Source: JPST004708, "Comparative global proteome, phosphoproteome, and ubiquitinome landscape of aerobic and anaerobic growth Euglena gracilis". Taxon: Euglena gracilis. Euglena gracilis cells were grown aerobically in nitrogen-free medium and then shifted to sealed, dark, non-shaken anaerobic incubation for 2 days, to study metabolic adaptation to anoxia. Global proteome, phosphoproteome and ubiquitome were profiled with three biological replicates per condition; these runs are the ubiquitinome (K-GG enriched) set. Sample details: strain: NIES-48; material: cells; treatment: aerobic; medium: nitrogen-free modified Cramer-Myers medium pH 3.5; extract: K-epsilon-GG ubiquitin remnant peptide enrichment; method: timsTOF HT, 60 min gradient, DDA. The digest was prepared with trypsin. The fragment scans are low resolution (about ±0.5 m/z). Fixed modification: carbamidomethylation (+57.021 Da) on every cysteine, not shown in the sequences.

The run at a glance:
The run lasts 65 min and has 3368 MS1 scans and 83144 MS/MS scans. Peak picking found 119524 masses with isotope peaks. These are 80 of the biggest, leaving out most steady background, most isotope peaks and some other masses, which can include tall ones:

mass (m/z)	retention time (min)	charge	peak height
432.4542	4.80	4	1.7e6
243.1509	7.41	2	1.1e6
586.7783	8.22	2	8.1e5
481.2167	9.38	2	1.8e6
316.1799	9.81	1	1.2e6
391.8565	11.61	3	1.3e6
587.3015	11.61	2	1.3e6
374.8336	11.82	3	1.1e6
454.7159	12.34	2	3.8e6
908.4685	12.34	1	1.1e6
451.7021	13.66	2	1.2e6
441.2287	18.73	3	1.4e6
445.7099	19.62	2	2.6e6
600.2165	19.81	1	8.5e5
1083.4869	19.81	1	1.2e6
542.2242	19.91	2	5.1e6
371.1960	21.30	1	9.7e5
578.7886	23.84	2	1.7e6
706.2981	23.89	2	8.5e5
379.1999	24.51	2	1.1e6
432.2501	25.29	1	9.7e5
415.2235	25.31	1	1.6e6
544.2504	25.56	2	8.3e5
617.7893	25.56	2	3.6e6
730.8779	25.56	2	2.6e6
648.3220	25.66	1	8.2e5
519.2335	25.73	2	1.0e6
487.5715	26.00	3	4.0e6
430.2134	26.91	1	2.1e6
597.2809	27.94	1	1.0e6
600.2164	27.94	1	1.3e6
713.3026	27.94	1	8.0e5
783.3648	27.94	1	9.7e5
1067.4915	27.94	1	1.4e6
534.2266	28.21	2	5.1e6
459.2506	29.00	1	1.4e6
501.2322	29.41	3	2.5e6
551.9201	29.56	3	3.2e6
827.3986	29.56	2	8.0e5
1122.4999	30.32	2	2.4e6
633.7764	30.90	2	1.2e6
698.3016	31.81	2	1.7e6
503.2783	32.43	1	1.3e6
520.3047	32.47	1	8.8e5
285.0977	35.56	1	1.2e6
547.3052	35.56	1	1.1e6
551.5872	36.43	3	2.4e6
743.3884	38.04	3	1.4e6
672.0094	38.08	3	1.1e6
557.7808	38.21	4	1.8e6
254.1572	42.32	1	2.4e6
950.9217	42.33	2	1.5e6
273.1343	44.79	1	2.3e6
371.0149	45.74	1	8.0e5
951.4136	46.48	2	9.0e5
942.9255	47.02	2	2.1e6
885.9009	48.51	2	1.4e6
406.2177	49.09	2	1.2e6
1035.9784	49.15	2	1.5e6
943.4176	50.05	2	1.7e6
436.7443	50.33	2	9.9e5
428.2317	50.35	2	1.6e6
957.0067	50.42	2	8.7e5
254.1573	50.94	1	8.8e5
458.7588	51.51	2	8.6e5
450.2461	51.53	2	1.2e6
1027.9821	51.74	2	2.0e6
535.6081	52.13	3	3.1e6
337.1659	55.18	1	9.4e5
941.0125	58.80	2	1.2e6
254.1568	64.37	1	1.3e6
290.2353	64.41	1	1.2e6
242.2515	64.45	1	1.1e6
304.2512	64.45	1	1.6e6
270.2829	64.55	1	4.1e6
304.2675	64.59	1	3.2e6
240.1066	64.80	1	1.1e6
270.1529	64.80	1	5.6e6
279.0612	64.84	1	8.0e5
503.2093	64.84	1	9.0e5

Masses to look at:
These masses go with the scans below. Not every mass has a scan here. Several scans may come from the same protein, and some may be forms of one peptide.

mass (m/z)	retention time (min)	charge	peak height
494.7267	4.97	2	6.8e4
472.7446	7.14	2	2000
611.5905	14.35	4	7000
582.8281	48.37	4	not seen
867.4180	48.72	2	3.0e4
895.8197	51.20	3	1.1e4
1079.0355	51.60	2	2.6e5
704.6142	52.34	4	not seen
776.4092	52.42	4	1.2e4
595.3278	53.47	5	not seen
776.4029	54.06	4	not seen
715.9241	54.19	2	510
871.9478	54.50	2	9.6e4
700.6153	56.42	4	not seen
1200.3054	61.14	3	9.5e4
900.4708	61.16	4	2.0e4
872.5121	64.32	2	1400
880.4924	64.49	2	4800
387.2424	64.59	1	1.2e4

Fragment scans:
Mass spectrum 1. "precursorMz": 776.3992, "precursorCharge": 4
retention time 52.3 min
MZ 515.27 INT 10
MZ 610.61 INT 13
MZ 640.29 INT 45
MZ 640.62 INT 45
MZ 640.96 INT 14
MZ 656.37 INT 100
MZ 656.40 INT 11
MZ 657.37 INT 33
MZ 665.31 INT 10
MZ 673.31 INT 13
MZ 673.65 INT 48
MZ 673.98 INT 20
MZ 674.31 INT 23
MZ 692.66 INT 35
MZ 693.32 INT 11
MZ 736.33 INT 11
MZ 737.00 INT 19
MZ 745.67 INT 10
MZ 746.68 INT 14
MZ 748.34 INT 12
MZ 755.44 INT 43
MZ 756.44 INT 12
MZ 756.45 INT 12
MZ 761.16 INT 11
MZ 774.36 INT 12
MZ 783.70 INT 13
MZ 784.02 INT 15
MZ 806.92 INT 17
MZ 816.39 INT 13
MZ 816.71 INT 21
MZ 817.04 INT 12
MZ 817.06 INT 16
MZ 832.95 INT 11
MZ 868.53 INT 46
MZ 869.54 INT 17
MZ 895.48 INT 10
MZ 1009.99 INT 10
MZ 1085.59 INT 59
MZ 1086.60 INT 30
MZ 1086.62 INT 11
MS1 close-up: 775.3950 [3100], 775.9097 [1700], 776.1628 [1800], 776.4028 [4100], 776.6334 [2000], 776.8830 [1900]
Potential peptides: {"MRVAEVFHGRLAMLCM[Oxidation]VGCIVPELLGK": 0.40, "M[Oxidation]RVAEVFHGRLAMLCMVGCIVPELLGK": 0.25, "MRVAEVFHGRLAM[Oxidation]LCMVGCIVPELLGK": 0.20}
These differ only in where the modification sits.
Protein: Chloroplast light-harvesting complex I protein Lhca1 (A4QPI5, Euglena gracilis)
Assigned peaks for the first candidate: 640.62: b16+++ | 656.37: y6+ | 673.65: b17+++ | 692.66: b18+++ or y18+++ | 746.68: y13++ | 755.44: y7+ | 756.44: y7+ isotope | 816.39: b7-NH3+ or b21+++ | 868.53: y8+ or y15++ | 1009.99: b17++ | 1085.59: y10+ | 1086.60: y10+ isotope

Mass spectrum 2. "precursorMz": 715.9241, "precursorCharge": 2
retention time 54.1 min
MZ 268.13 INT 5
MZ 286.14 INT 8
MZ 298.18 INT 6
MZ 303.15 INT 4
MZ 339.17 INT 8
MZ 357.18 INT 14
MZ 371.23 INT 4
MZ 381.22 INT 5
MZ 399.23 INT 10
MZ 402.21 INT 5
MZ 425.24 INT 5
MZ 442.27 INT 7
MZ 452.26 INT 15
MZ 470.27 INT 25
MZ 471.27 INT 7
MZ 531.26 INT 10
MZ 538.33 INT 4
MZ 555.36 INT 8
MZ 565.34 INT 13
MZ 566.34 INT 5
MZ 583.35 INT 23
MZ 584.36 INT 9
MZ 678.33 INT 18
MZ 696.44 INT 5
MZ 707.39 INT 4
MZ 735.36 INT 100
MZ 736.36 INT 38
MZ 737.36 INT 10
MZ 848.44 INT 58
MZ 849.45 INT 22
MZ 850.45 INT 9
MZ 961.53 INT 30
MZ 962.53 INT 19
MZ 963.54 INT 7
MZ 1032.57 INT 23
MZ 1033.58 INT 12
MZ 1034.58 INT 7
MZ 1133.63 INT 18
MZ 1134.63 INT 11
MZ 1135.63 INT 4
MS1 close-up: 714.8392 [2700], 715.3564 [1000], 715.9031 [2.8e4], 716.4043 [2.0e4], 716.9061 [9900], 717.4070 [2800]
Potential peptides: {"LALTALLGFEVQR": 0.99}
Protein: Chloroplast light-harvesting complex I protein Lhca1 (A4QPI5, Euglena gracilis)
Assigned peaks: 286.14: y2-NH3+ | 298.18: b3+ | 303.15: y2+ | 371.23: a4+ | 381.22: b4-H2O+ | 399.23: b4+ | 402.21: y3+ | 442.27: a5+ | 452.26: b5-H2O+ | 470.27: b5+ | 471.27: b5+ isotope | 531.26: y4+ | 555.36: a6+ | 565.34: b6-H2O+ | 583.35: b6+ | 584.36: b6+ isotope | 678.33: y5+ | 696.44: b7+ | 735.36: y6+ | 736.36: y6+ isotope | 848.44: y7+ | 849.45: y7+ isotope | 961.53: y8+ | 962.53: y8+ isotope | 1032.57: y9+ | 1033.58: y9+ isotope | 1133.63: y10+ | 1134.63: y10+ isotope

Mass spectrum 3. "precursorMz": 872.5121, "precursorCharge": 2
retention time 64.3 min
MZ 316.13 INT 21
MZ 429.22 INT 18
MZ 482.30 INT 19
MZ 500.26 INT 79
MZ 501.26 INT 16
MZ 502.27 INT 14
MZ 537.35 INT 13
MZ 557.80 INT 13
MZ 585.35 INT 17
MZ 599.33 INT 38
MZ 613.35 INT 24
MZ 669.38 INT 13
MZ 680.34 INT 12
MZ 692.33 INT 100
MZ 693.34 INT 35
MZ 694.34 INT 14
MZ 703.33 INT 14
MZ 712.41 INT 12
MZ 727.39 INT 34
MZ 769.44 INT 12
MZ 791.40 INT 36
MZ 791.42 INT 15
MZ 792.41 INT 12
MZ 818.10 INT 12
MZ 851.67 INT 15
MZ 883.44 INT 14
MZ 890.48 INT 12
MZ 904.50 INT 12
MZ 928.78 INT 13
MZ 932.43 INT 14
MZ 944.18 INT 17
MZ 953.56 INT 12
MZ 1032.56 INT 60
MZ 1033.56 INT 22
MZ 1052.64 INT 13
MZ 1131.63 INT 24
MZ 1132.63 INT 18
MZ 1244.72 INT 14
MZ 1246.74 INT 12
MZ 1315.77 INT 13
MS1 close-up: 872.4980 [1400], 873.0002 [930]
Potential peptides: {"LAMLAIVGALVPDYLGK": 0.99}
Protein: Chloroplast light-harvesting complex I protein Lhca1 (A4QPI5, Euglena gracilis)
Assigned peaks: 316.13: b3+ | 429.22: b4+ | 482.30: b5-H2O+ | 500.26: b5+ | 501.26: b5+ isotope | 585.35: a6+ | 613.35: b6+ | 692.33: y6+ | 693.34: y6+ isotope | 712.41: b7+ | 769.44: b8+ | 791.40: y7+ | 904.50: y8+ | 953.56: b10+ | 1032.56: y10+ | 1033.56: y10+ isotope | 1052.64: b11+ | 1131.63: y11+ | 1132.63: y11+ isotope | 1244.72: y12+ | 1246.74: b13-H2O+ | 1315.77: y13+

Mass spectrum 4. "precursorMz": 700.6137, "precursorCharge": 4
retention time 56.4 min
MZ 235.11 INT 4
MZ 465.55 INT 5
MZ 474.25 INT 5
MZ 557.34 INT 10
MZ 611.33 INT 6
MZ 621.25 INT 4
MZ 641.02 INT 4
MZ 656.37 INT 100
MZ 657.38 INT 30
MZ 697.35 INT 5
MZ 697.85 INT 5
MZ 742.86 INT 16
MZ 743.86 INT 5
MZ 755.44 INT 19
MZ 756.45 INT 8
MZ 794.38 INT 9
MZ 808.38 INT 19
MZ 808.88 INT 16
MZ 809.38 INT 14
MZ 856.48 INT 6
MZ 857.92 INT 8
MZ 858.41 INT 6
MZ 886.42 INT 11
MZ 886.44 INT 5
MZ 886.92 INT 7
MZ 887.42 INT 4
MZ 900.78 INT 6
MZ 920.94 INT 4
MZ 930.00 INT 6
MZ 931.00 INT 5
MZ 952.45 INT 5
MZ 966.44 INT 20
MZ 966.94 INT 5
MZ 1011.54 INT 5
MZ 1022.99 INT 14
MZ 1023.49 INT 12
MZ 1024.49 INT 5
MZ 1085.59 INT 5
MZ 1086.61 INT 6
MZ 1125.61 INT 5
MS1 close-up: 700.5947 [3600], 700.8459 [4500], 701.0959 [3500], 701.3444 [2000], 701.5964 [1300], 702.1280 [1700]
Potential peptides: {"VAEVFHGRLAMLCMVGCIVPELLGK": 0.90}
Protein: Chloroplast light-harvesting complex I protein Lhca1 (A4QPI5, Euglena gracilis)
Assigned peaks: 656.37: y6+ | 657.38: y6+ isotope | 742.86: b13++ | 755.44: y7+ | 756.45: y7+ isotope | 808.38: b14++ | 857.92: b15++ | 886.42: b16++ | 952.45: y17++ | 966.44: b17++ | 1011.54: y9-NH3+ | 1022.99: b18++ | 1085.59: y10+

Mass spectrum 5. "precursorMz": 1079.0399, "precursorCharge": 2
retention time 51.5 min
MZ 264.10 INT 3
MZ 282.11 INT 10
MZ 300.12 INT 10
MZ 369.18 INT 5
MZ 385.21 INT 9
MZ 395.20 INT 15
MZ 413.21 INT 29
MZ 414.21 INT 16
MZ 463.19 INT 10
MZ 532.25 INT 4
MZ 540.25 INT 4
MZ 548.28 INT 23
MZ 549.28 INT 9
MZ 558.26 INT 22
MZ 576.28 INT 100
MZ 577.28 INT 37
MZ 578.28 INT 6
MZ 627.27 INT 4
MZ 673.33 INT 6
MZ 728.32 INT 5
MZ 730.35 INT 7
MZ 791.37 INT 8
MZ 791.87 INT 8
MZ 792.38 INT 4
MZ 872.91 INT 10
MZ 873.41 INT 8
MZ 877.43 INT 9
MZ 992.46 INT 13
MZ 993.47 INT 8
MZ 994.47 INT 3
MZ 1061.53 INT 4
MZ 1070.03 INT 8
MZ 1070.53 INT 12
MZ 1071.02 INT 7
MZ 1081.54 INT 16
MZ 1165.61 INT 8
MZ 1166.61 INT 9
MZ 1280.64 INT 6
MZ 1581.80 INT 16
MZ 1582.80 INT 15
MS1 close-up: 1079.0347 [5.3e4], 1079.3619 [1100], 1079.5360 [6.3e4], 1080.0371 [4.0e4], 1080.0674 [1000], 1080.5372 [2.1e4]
Potential peptides: {"PTTIYPGFDPLNLTTDYTK": 0.99}
Protein: Chloroplast light-harvesting complex I protein Lhca1 (A4QPI5, Euglena gracilis)
Assigned peaks: 282.11: b3-H2O+ | 300.12: b3+ | 385.21: a4+ | 395.20: b4-H2O+ | 413.21: b4+ | 548.28: a5+ | 558.26: b5-H2O+ | 576.28: b5+ | 577.28: b5+ isotope | 627.27: y5+ | 673.33: b6+ | 728.32: y6+ | 730.35: b7+ | 791.87: y14++ | 872.91: y15++ | 877.43: b8+ | 992.46: b9+ | 993.47: b9+ isotope | 1061.53: a10+ | 1070.03: parent-H2O++ | 1165.61: y10+ | 1280.64: y11+ | 1581.80: y14+ | 1582.80: y14+ isotope

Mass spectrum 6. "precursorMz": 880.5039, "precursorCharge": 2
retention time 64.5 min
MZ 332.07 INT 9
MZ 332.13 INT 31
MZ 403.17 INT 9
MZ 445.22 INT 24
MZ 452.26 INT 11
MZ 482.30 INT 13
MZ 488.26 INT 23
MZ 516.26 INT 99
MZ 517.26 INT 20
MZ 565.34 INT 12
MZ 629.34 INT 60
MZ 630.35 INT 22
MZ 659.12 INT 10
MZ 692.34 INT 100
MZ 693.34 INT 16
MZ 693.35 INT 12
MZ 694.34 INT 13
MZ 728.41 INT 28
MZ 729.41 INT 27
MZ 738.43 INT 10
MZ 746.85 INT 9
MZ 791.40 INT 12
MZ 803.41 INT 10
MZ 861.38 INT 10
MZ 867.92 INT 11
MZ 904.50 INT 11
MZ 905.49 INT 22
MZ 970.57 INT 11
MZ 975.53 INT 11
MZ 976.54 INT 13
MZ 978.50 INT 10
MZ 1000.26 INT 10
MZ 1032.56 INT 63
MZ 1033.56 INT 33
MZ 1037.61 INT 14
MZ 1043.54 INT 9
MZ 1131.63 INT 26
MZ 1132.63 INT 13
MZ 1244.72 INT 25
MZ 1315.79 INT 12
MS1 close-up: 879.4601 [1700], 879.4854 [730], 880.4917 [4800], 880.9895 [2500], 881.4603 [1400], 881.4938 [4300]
Compared with scan 3, the neutral mass is about 15.98 Da heavier. Recurring here: scan 3's y6+, y7+, y8+, y10+, y11+, y12+ and y13+. Moved by the same mass: scan 3's b3+ to 332.13, b4+ to 445.22, b5+ to 516.26, b6+ to 629.34, b7+ to 728.41.
Potential peptides: {"LAM[Oxidation]LAIVGALVPDYLGK": 0.99}
Protein: Chloroplast light-harvesting complex I protein Lhca1 (A4QPI5, Euglena gracilis)
Assigned peaks: 332.13: b3+ | 445.22: b4+ | 488.26: a5+ or y9++ | 516.26: b5+ | 517.26: b5+ isotope | 629.34: b6+ | 630.35: b6+ isotope | 692.34: y6+ | 693.34: y6+ isotope | 728.41: b7+ | 791.40: y7+ | 904.50: y8+ | 975.53: y9+ | 1032.56: y10+ | 1033.56: y10+ isotope | 1131.63: y11+ | 1132.63: y11+ isotope | 1244.72: y12+ | 1315.79: y13+

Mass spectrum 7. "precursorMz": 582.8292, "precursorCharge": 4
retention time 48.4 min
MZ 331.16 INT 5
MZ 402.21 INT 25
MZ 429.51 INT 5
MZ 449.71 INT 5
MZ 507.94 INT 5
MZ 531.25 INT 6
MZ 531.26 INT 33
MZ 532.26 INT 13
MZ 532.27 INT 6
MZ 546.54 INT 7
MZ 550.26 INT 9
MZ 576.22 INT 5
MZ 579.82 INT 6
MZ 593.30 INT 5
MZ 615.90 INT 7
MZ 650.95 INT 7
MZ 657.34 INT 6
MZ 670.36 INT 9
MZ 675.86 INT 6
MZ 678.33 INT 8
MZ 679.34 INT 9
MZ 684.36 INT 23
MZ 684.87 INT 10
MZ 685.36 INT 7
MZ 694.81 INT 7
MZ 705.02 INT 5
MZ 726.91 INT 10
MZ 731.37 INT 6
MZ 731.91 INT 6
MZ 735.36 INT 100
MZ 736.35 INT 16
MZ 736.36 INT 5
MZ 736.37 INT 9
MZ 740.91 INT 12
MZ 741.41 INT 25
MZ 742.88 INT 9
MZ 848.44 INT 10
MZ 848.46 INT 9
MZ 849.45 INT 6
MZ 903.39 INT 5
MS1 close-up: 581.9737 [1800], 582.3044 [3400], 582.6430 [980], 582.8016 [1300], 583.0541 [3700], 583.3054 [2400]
Against scan 2, the neutral mass is about 897.45 Da heavier. Recurring here: scan 2's y3+, y4+, y5+, y6+ and y7+.
Potential peptides: {"EAEIKNGRLALTALLGFEVQR": 0.90}
Protein: Chloroplast light-harvesting complex I protein Lhca1 (A4QPI5, Euglena gracilis)
Assigned peaks: 402.21: y3+ | 449.71: b8++ | 531.26: y4+ | 532.26: y4+ isotope | 657.34: a6+ | 678.33: y5+ | 684.36: b13++ | 731.91: b14-H2O++ | 735.36: y6+ | 736.35: y6+ isotope | 741.41: b14++ | 848.44: y7+

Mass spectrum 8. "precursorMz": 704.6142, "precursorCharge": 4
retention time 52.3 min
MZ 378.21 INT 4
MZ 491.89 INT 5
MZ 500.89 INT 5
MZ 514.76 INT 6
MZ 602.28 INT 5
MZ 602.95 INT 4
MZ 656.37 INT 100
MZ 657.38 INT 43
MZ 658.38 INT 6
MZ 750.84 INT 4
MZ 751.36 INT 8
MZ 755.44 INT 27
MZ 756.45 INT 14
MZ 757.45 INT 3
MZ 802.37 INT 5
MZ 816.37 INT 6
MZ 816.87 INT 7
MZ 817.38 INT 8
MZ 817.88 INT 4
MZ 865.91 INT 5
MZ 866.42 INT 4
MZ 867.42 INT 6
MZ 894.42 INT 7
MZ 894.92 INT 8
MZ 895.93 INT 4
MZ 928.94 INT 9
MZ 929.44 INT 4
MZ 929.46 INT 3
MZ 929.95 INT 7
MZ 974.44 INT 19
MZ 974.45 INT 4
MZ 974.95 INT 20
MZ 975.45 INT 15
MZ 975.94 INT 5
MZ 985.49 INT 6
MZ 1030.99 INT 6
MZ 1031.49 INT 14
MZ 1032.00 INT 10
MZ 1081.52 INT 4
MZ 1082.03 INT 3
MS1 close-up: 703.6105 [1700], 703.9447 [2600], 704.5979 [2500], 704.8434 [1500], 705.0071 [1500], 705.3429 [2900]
Compared with scan 4, this peptide measures about 16.00 Da heavier. The peaks in common include that scan's y6+ and y7+. Moved by the same mass, divided by the ion's charge: that scan's b13++ to 750.84, b14++ to 816.37, b16++ to 894.42, b18++ to 1031.49.
Potential peptides: {"VAEVFHGRLAM[Oxidation]LCMVGCIVPELLGK": 0.85, "VAEVFHGRLAMLCM[Oxidation]VGCIVPELLGK": 0.05}
These differ only in where the modification sits.
Protein: Chloroplast light-harvesting complex I protein Lhca1 (A4QPI5, Euglena gracilis)
Assigned peaks for the first candidate: 656.37: y6+ | 657.38: y6+ isotope | 750.84: b13++ | 755.44: y7+ | 756.45: y7+ isotope | 816.37: b14++ | 894.42: b16++ | 974.95: b17++ | 1031.49: b18++

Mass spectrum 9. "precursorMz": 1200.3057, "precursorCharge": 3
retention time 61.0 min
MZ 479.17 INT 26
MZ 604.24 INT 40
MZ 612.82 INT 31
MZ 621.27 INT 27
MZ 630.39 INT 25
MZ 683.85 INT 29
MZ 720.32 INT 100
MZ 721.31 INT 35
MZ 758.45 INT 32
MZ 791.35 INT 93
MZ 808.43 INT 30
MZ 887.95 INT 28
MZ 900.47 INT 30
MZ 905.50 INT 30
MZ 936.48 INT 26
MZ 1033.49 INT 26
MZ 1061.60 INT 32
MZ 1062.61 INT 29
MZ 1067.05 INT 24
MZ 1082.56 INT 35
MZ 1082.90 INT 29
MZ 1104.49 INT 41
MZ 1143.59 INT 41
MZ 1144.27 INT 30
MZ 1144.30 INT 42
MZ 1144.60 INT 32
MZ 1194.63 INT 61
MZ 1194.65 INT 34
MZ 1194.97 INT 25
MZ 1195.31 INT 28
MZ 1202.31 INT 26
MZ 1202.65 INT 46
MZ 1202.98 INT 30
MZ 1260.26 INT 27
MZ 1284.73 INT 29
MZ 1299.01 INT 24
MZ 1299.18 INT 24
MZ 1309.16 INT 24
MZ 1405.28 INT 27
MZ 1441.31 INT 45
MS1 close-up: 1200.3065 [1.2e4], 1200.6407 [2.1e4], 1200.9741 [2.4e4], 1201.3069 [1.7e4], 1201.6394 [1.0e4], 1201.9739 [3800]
Potential peptides: {"GIWYEAAQNAGIGLKEVAIFTAAYGVFEVARGVK": 0.90}
Protein: Chloroplast light-harvesting complex I protein Lhca1 (A4QPI5, Euglena gracilis)
Assigned peaks: 612.82: y11++ | 621.27: a5+ | 683.85: y13++ | 720.32: b6+ | 721.31: b6+ isotope | 758.45: y7+ | 791.35: b7+ | 900.47: y17++ | 905.50: y8+ | 936.48: b18++ | 1033.49: b9+ | 1061.60: y10+ | 1067.05: b20++ | 1104.49: b10+ | 1194.63: parent-H2O+++

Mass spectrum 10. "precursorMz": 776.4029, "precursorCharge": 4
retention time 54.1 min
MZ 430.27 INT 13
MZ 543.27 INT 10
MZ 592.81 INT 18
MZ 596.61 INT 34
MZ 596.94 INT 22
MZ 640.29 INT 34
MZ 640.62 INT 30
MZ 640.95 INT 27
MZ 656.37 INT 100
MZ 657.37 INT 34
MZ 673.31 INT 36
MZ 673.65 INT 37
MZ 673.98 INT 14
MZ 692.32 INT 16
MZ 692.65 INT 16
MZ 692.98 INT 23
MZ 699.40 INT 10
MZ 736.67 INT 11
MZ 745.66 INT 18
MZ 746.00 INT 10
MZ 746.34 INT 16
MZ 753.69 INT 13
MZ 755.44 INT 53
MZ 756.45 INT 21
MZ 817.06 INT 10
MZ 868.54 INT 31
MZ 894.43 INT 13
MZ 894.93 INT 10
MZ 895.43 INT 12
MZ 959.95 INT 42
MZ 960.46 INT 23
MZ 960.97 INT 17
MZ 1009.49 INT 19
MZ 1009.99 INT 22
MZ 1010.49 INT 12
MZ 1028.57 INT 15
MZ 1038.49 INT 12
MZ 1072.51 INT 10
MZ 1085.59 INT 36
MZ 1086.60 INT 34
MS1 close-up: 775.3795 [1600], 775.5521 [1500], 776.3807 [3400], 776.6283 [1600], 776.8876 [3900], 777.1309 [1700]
Relative to scan 8, this peptide measures about 287.15 Da heavier. Recurring here: that scan's y6+ and y7+. Shifted by that mass, divided by the ion's charge: scan 8's b13++ to 894.43 (b15++ here), b14++ to 959.95 (b16++ here), b16++ to 1038.49 (b18++ here).
Potential peptides: {"M[Oxidation]RVAEVFHGRLAMLCMVGCIVPELLGK": 0.60, "MRVAEVFHGRLAM[Oxidation]LCMVGCIVPELLGK": 0.25}
These differ only in where the modification sits.
Protein: Chloroplast light-harvesting complex I protein Lhca1 (A4QPI5, Euglena gracilis)
Assigned peaks for the first candidate: 430.27: y4+ | 543.27: y10++ or b14+++ | 592.81: y11++ | 596.61: b15+++ | 640.29: b16+++ | 656.37: y6+ | 657.37: y6+ isotope | 673.65: b17+++ | 692.32: b12++ or b18+++ | 755.44: y7+ | 756.45: y7+ isotope | 868.54: y8+ | 894.43: b15++ | 959.95: b16++ | 1009.99: b17++ | 1028.57: y9+ | 1038.49: b18++ | 1085.59: y10+

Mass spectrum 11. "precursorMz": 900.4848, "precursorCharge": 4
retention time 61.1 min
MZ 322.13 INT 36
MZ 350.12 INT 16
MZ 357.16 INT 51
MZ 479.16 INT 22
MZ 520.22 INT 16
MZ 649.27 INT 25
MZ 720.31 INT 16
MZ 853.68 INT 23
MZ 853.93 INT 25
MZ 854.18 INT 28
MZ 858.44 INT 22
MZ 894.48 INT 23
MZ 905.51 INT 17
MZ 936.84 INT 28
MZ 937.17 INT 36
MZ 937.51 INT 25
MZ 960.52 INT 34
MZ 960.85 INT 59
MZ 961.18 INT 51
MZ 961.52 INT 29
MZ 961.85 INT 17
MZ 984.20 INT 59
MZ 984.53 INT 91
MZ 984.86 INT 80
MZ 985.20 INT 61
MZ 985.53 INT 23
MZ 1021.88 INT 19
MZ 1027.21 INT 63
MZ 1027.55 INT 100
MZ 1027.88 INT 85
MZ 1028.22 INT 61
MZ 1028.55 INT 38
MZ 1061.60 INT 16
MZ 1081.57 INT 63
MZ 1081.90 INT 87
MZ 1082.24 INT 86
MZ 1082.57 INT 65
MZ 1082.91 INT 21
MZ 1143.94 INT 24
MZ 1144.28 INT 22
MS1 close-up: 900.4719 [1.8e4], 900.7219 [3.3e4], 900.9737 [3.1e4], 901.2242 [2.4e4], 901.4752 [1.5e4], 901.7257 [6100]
The same neutral mass as scan 9, in a different charge state and at about the same time. Recurring here: scan 9's b6+, y8+ and y10+.
Potential peptides: {"GIWYEAAQNAGIGLKEVAIFTAAYGVFEVARGVK": 0.90}
Protein: Chloroplast light-harvesting complex I protein Lhca1 (A4QPI5, Euglena gracilis)
Assigned peaks: 357.16: b3+ | 520.22: b4+ | 649.27: b5+ | 720.31: b6+ | 894.48: y26+++ | 905.51: y8+ | 936.84: b18++ or y27+++ | 960.85: y28+++ | 984.20: b19-H2O++ or y29+++ | 1027.55: y30+++ | 1061.60: y10+ | 1081.90: y31+++ | 1143.94: y32+++ or b22-H2O++

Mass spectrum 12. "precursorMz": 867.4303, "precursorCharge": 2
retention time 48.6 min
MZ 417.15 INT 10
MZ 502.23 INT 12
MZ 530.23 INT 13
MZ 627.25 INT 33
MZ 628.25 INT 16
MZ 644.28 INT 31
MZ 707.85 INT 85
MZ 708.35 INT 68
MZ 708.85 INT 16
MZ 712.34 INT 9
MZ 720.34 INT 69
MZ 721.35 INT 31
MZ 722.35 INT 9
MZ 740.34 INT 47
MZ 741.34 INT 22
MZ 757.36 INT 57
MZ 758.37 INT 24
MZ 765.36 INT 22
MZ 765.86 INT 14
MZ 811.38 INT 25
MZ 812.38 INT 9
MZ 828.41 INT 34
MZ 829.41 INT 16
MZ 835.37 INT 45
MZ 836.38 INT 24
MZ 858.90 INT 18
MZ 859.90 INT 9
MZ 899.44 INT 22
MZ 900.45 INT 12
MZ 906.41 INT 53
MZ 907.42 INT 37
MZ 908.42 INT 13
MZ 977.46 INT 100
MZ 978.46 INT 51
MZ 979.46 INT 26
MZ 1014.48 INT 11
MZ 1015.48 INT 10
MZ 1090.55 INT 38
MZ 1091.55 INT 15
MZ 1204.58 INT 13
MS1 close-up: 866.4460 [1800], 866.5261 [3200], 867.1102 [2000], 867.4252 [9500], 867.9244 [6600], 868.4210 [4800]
Potential peptides: {"GFDPLNLAADPDVYAR": 0.99}
Protein: Chloroplast light-harvesting complex I protein Lhca1 (A4QPI5, Euglena gracilis)
Assigned peaks: 417.15: b4+ | 502.23: a5+ | 530.23: b5+ | 627.25: b6-NH3+ | 628.25: b6-NH3+ isotope | 644.28: b6+ | 707.85: y13++ | 720.34: y6+ | 721.35: y6+ isotope | 740.34: b7-NH3+ | 741.34: b7-NH3+ isotope | 757.36: b7+ | 758.37: b7+ isotope | 765.36: y14++ | 811.38: b8-NH3+ | 812.38: b8-NH3+ isotope | 828.41: b8+ | 829.41: b8+ isotope | 835.37: y7+ | 836.38: y7+ isotope | 899.44: b9+ | 900.45: b9+ isotope | 906.41: y8+ | 907.42: y8+ isotope | 977.46: y9+ | 978.46: y9+ isotope | 1014.48: b10+ | 1090.55: y10+ | 1091.55: y10+ isotope | 1204.58: y11+

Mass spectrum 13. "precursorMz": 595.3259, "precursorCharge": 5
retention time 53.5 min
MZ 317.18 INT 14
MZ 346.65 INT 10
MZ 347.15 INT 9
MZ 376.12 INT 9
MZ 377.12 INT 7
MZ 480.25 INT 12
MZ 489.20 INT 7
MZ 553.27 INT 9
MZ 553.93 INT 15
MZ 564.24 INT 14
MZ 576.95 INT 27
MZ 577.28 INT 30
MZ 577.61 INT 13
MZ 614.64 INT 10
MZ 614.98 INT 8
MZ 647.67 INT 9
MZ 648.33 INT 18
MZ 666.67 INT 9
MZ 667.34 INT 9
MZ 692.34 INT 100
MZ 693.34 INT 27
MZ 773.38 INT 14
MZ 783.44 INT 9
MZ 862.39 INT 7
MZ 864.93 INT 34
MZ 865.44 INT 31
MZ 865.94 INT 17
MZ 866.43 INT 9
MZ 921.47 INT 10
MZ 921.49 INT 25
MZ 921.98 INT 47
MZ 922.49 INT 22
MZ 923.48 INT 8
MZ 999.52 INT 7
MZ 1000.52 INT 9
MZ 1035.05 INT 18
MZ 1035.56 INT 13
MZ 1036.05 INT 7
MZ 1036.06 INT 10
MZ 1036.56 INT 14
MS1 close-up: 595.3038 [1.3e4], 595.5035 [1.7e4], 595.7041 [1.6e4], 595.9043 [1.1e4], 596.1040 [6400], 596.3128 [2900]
Potential peptides: {"MRIAEVYHGRLAM[Oxidation]LAIVGALVPDYLGK": 0.50, "M[Oxidation]RIAEVYHGRLAMLAIVGALVPDYLGK": 0.40}
These differ only in where the modification sits.
Protein: Chloroplast light-harvesting complex I protein Lhca1 (A4QPI5, Euglena gracilis)
Assigned peaks for the first candidate: 317.18: y3+ | 346.65: y6++ | 480.25: y4+ | 577.28: b15+++ or y5-H2O+ | 614.98: b16+++ | 692.34: y6+ | 693.34: y6+ isotope | 773.38: y7-H2O+ or b13++ | 864.93: b15++ | 921.98: b16++ | 999.52: b18++ | 1000.52: b8+ | 1035.05: b19++

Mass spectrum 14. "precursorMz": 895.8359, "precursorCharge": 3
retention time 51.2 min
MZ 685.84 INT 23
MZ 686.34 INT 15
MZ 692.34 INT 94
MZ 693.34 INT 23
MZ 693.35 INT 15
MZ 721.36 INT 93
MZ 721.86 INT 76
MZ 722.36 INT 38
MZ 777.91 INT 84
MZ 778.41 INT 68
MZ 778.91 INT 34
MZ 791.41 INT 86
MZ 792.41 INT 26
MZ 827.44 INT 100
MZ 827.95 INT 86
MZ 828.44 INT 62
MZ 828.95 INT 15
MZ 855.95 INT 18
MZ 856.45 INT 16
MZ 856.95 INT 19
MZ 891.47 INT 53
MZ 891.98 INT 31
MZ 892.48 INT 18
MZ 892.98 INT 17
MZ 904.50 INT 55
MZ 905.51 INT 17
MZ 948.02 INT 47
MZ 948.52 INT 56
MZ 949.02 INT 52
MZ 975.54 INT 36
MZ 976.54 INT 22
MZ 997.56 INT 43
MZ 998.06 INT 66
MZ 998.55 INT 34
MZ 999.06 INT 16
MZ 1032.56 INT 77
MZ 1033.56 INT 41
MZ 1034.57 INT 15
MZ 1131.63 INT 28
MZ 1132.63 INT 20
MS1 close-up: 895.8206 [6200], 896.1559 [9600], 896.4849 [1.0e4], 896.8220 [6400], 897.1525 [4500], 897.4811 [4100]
Against scan 6, the neutral mass is about 925.49 Da heavier. Recurring here: that scan's y6+, y7+, y8+, y9+, y10+ and y11+.
Potential peptides: {"IAEVYHGRLAM[Oxidation]LAIVGALVPDYLGK": 0.90}
Protein: Chloroplast light-harvesting complex I protein Lhca1 (A4QPI5, Euglena gracilis)
Assigned peaks: 685.84: b12++ | 692.34: y6+ | 693.34: y6+ isotope | 721.36: b13++ | 777.91: b14++ | 791.41: y7+ | 792.41: y7+ isotope | 827.44: b15++ | 855.95: b16++ | 891.47: b17++ | 904.50: y8+ | 905.51: y8+ isotope | 948.52: b18++ | 975.54: y9+ | 976.54: y9+ isotope | 998.06: b19++ | 1032.56: y10+ | 1033.56: y10+ isotope | 1131.63: y11+ | 1132.63: y11+ isotope

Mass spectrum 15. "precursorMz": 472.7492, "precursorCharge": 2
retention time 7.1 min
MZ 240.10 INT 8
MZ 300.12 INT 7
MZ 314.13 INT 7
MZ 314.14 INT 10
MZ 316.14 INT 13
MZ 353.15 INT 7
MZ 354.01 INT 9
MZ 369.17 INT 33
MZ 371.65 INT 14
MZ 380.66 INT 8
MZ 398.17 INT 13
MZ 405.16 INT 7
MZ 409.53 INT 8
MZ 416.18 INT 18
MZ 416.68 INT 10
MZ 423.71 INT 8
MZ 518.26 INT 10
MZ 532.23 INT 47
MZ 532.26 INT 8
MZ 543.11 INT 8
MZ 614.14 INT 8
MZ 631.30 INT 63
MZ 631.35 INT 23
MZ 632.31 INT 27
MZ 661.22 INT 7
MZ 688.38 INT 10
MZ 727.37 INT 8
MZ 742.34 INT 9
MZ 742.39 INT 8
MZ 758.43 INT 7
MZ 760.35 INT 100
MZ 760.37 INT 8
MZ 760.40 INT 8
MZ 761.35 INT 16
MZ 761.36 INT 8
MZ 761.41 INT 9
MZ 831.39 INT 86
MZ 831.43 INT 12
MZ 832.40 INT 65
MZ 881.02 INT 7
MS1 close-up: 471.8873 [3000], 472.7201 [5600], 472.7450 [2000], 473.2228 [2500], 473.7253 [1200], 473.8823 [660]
Potential peptides: {"IAEVYHGR": 0.99}
Protein: Chloroplast light-harvesting complex I protein Lhca1 (A4QPI5, Euglena gracilis)
Assigned peaks: 314.14: b3+ | 316.14: y5++ | 369.17: y3+ | 371.65: y6-H2O++ | 380.66: y6++ | 416.18: y7++ | 532.23: y4+ | 631.30: y5+ | 742.34: y6-H2O+ or a7+ | 760.35: y6+ | 831.39: y7+

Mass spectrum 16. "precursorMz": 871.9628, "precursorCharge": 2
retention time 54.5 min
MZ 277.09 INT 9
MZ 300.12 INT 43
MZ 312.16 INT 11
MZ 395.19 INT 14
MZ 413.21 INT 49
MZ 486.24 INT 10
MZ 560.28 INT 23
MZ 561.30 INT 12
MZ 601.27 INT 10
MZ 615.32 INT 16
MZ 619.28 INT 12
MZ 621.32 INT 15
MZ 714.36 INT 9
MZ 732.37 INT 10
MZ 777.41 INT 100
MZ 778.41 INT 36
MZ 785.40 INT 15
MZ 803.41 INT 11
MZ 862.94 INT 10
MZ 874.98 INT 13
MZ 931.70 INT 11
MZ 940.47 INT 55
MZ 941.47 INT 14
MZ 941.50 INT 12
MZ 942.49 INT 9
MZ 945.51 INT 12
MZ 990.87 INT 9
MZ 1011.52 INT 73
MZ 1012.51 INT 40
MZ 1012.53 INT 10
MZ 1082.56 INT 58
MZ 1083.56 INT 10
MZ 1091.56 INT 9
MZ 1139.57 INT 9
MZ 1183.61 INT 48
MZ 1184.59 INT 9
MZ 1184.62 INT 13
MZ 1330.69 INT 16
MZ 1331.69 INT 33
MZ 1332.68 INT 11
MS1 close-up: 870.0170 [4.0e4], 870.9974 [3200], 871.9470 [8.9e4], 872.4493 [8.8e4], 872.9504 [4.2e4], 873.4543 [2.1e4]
Potential peptides: {"EVAIFTAAYGVFEVAR": 0.99}
Protein: Chloroplast light-harvesting complex I protein Lhca1 (A4QPI5, Euglena gracilis)
Assigned peaks: 300.12: b3+ | 395.19: b4-H2O+ | 413.21: b4+ | 560.28: b5+ | 621.32: y5+ | 714.36: b7-H2O+ | 732.37: b7+ | 777.41: y7+ | 778.41: y7+ isotope | 785.40: b8-H2O+ | 803.41: b8+ | 862.94: parent-H2O++ | 940.47: y8+ | 941.47: y8+ isotope | 1011.52: y9+ | 1012.51: y9+ isotope | 1082.56: y10+ | 1083.56: y10+ isotope | 1183.61: y11+ | 1184.59: y11+ isotope | 1330.69: y12+

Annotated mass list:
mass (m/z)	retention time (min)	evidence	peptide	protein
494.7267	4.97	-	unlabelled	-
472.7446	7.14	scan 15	IAEVYHGR	Chloroplast light-harvesting complex I protein Lhca1 (A4QPI5)
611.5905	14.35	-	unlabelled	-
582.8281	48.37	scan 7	EAEIKNGRLALTALLGFEVQR	Chloroplast light-harvesting complex I protein Lhca1 (A4QPI5)
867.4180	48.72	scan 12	GFDPLNLAADPDVYAR	Chloroplast light-harvesting complex I protein Lhca1 (A4QPI5)
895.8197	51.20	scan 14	IAEVYHGRLAM[Oxidation]LAIVGALVPDYLGK	Chloroplast light-harvesting complex I protein Lhca1 (A4QPI5)
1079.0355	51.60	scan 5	PTTIYPGFDPLNLTTDYTK	Chloroplast light-harvesting complex I protein Lhca1 (A4QPI5)
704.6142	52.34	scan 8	VAEVFHGRLAM[Oxidation]LCMVGCIVPELLGK (site uncertain)	Chloroplast light-harvesting complex I protein Lhca1 (A4QPI5)
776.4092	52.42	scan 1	MRVAEVFHGRLAMLCM[Oxidation]VGCIVPELLGK (site uncertain)	Chloroplast light-harvesting complex I protein Lhca1 (A4QPI5)
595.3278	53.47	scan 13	MRIAEVYHGRLAM[Oxidation]LAIVGALVPDYLGK (site uncertain)	Chloroplast light-harvesting complex I protein Lhca1 (A4QPI5)
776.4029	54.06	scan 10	M[Oxidation]RVAEVFHGRLAMLCMVGCIVPELLGK (site uncertain)	Chloroplast light-harvesting complex I protein Lhca1 (A4QPI5)
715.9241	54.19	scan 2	LALTALLGFEVQR	Chloroplast light-harvesting complex I protein Lhca1 (A4QPI5)
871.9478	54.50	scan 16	EVAIFTAAYGVFEVAR	Chloroplast light-harvesting complex I protein Lhca1 (A4QPI5)
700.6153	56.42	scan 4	VAEVFHGRLAMLCMVGCIVPELLGK	Chloroplast light-harvesting complex I protein Lhca1 (A4QPI5)
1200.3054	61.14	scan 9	GIWYEAAQNAGIGLKEVAIFTAAYGVFEVARGVK	Chloroplast light-harvesting complex I protein Lhca1 (A4QPI5)
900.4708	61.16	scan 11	GIWYEAAQNAGIGLKEVAIFTAAYGVFEVARGVK	Chloroplast light-harvesting complex I protein Lhca1 (A4QPI5)
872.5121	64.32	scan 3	LAMLAIVGALVPDYLGK	Chloroplast light-harvesting complex I protein Lhca1 (A4QPI5)
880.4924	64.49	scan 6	LAM[Oxidation]LAIVGALVPDYLGK	Chloroplast light-harvesting complex I protein Lhca1 (A4QPI5)
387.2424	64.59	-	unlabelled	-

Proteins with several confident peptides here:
- Scans 1, 2, 3, 4, 5, 6, 7, 8, 9, 10, 11, 12, 13, 14, 15 and 16: 12 peptides of Chloroplast light-harvesting complex I protein Lhca1 (A4QPI5, Euglena gracilis). These scans cover residues 387-447, 452-491 and 556-598 of its 1081 residues.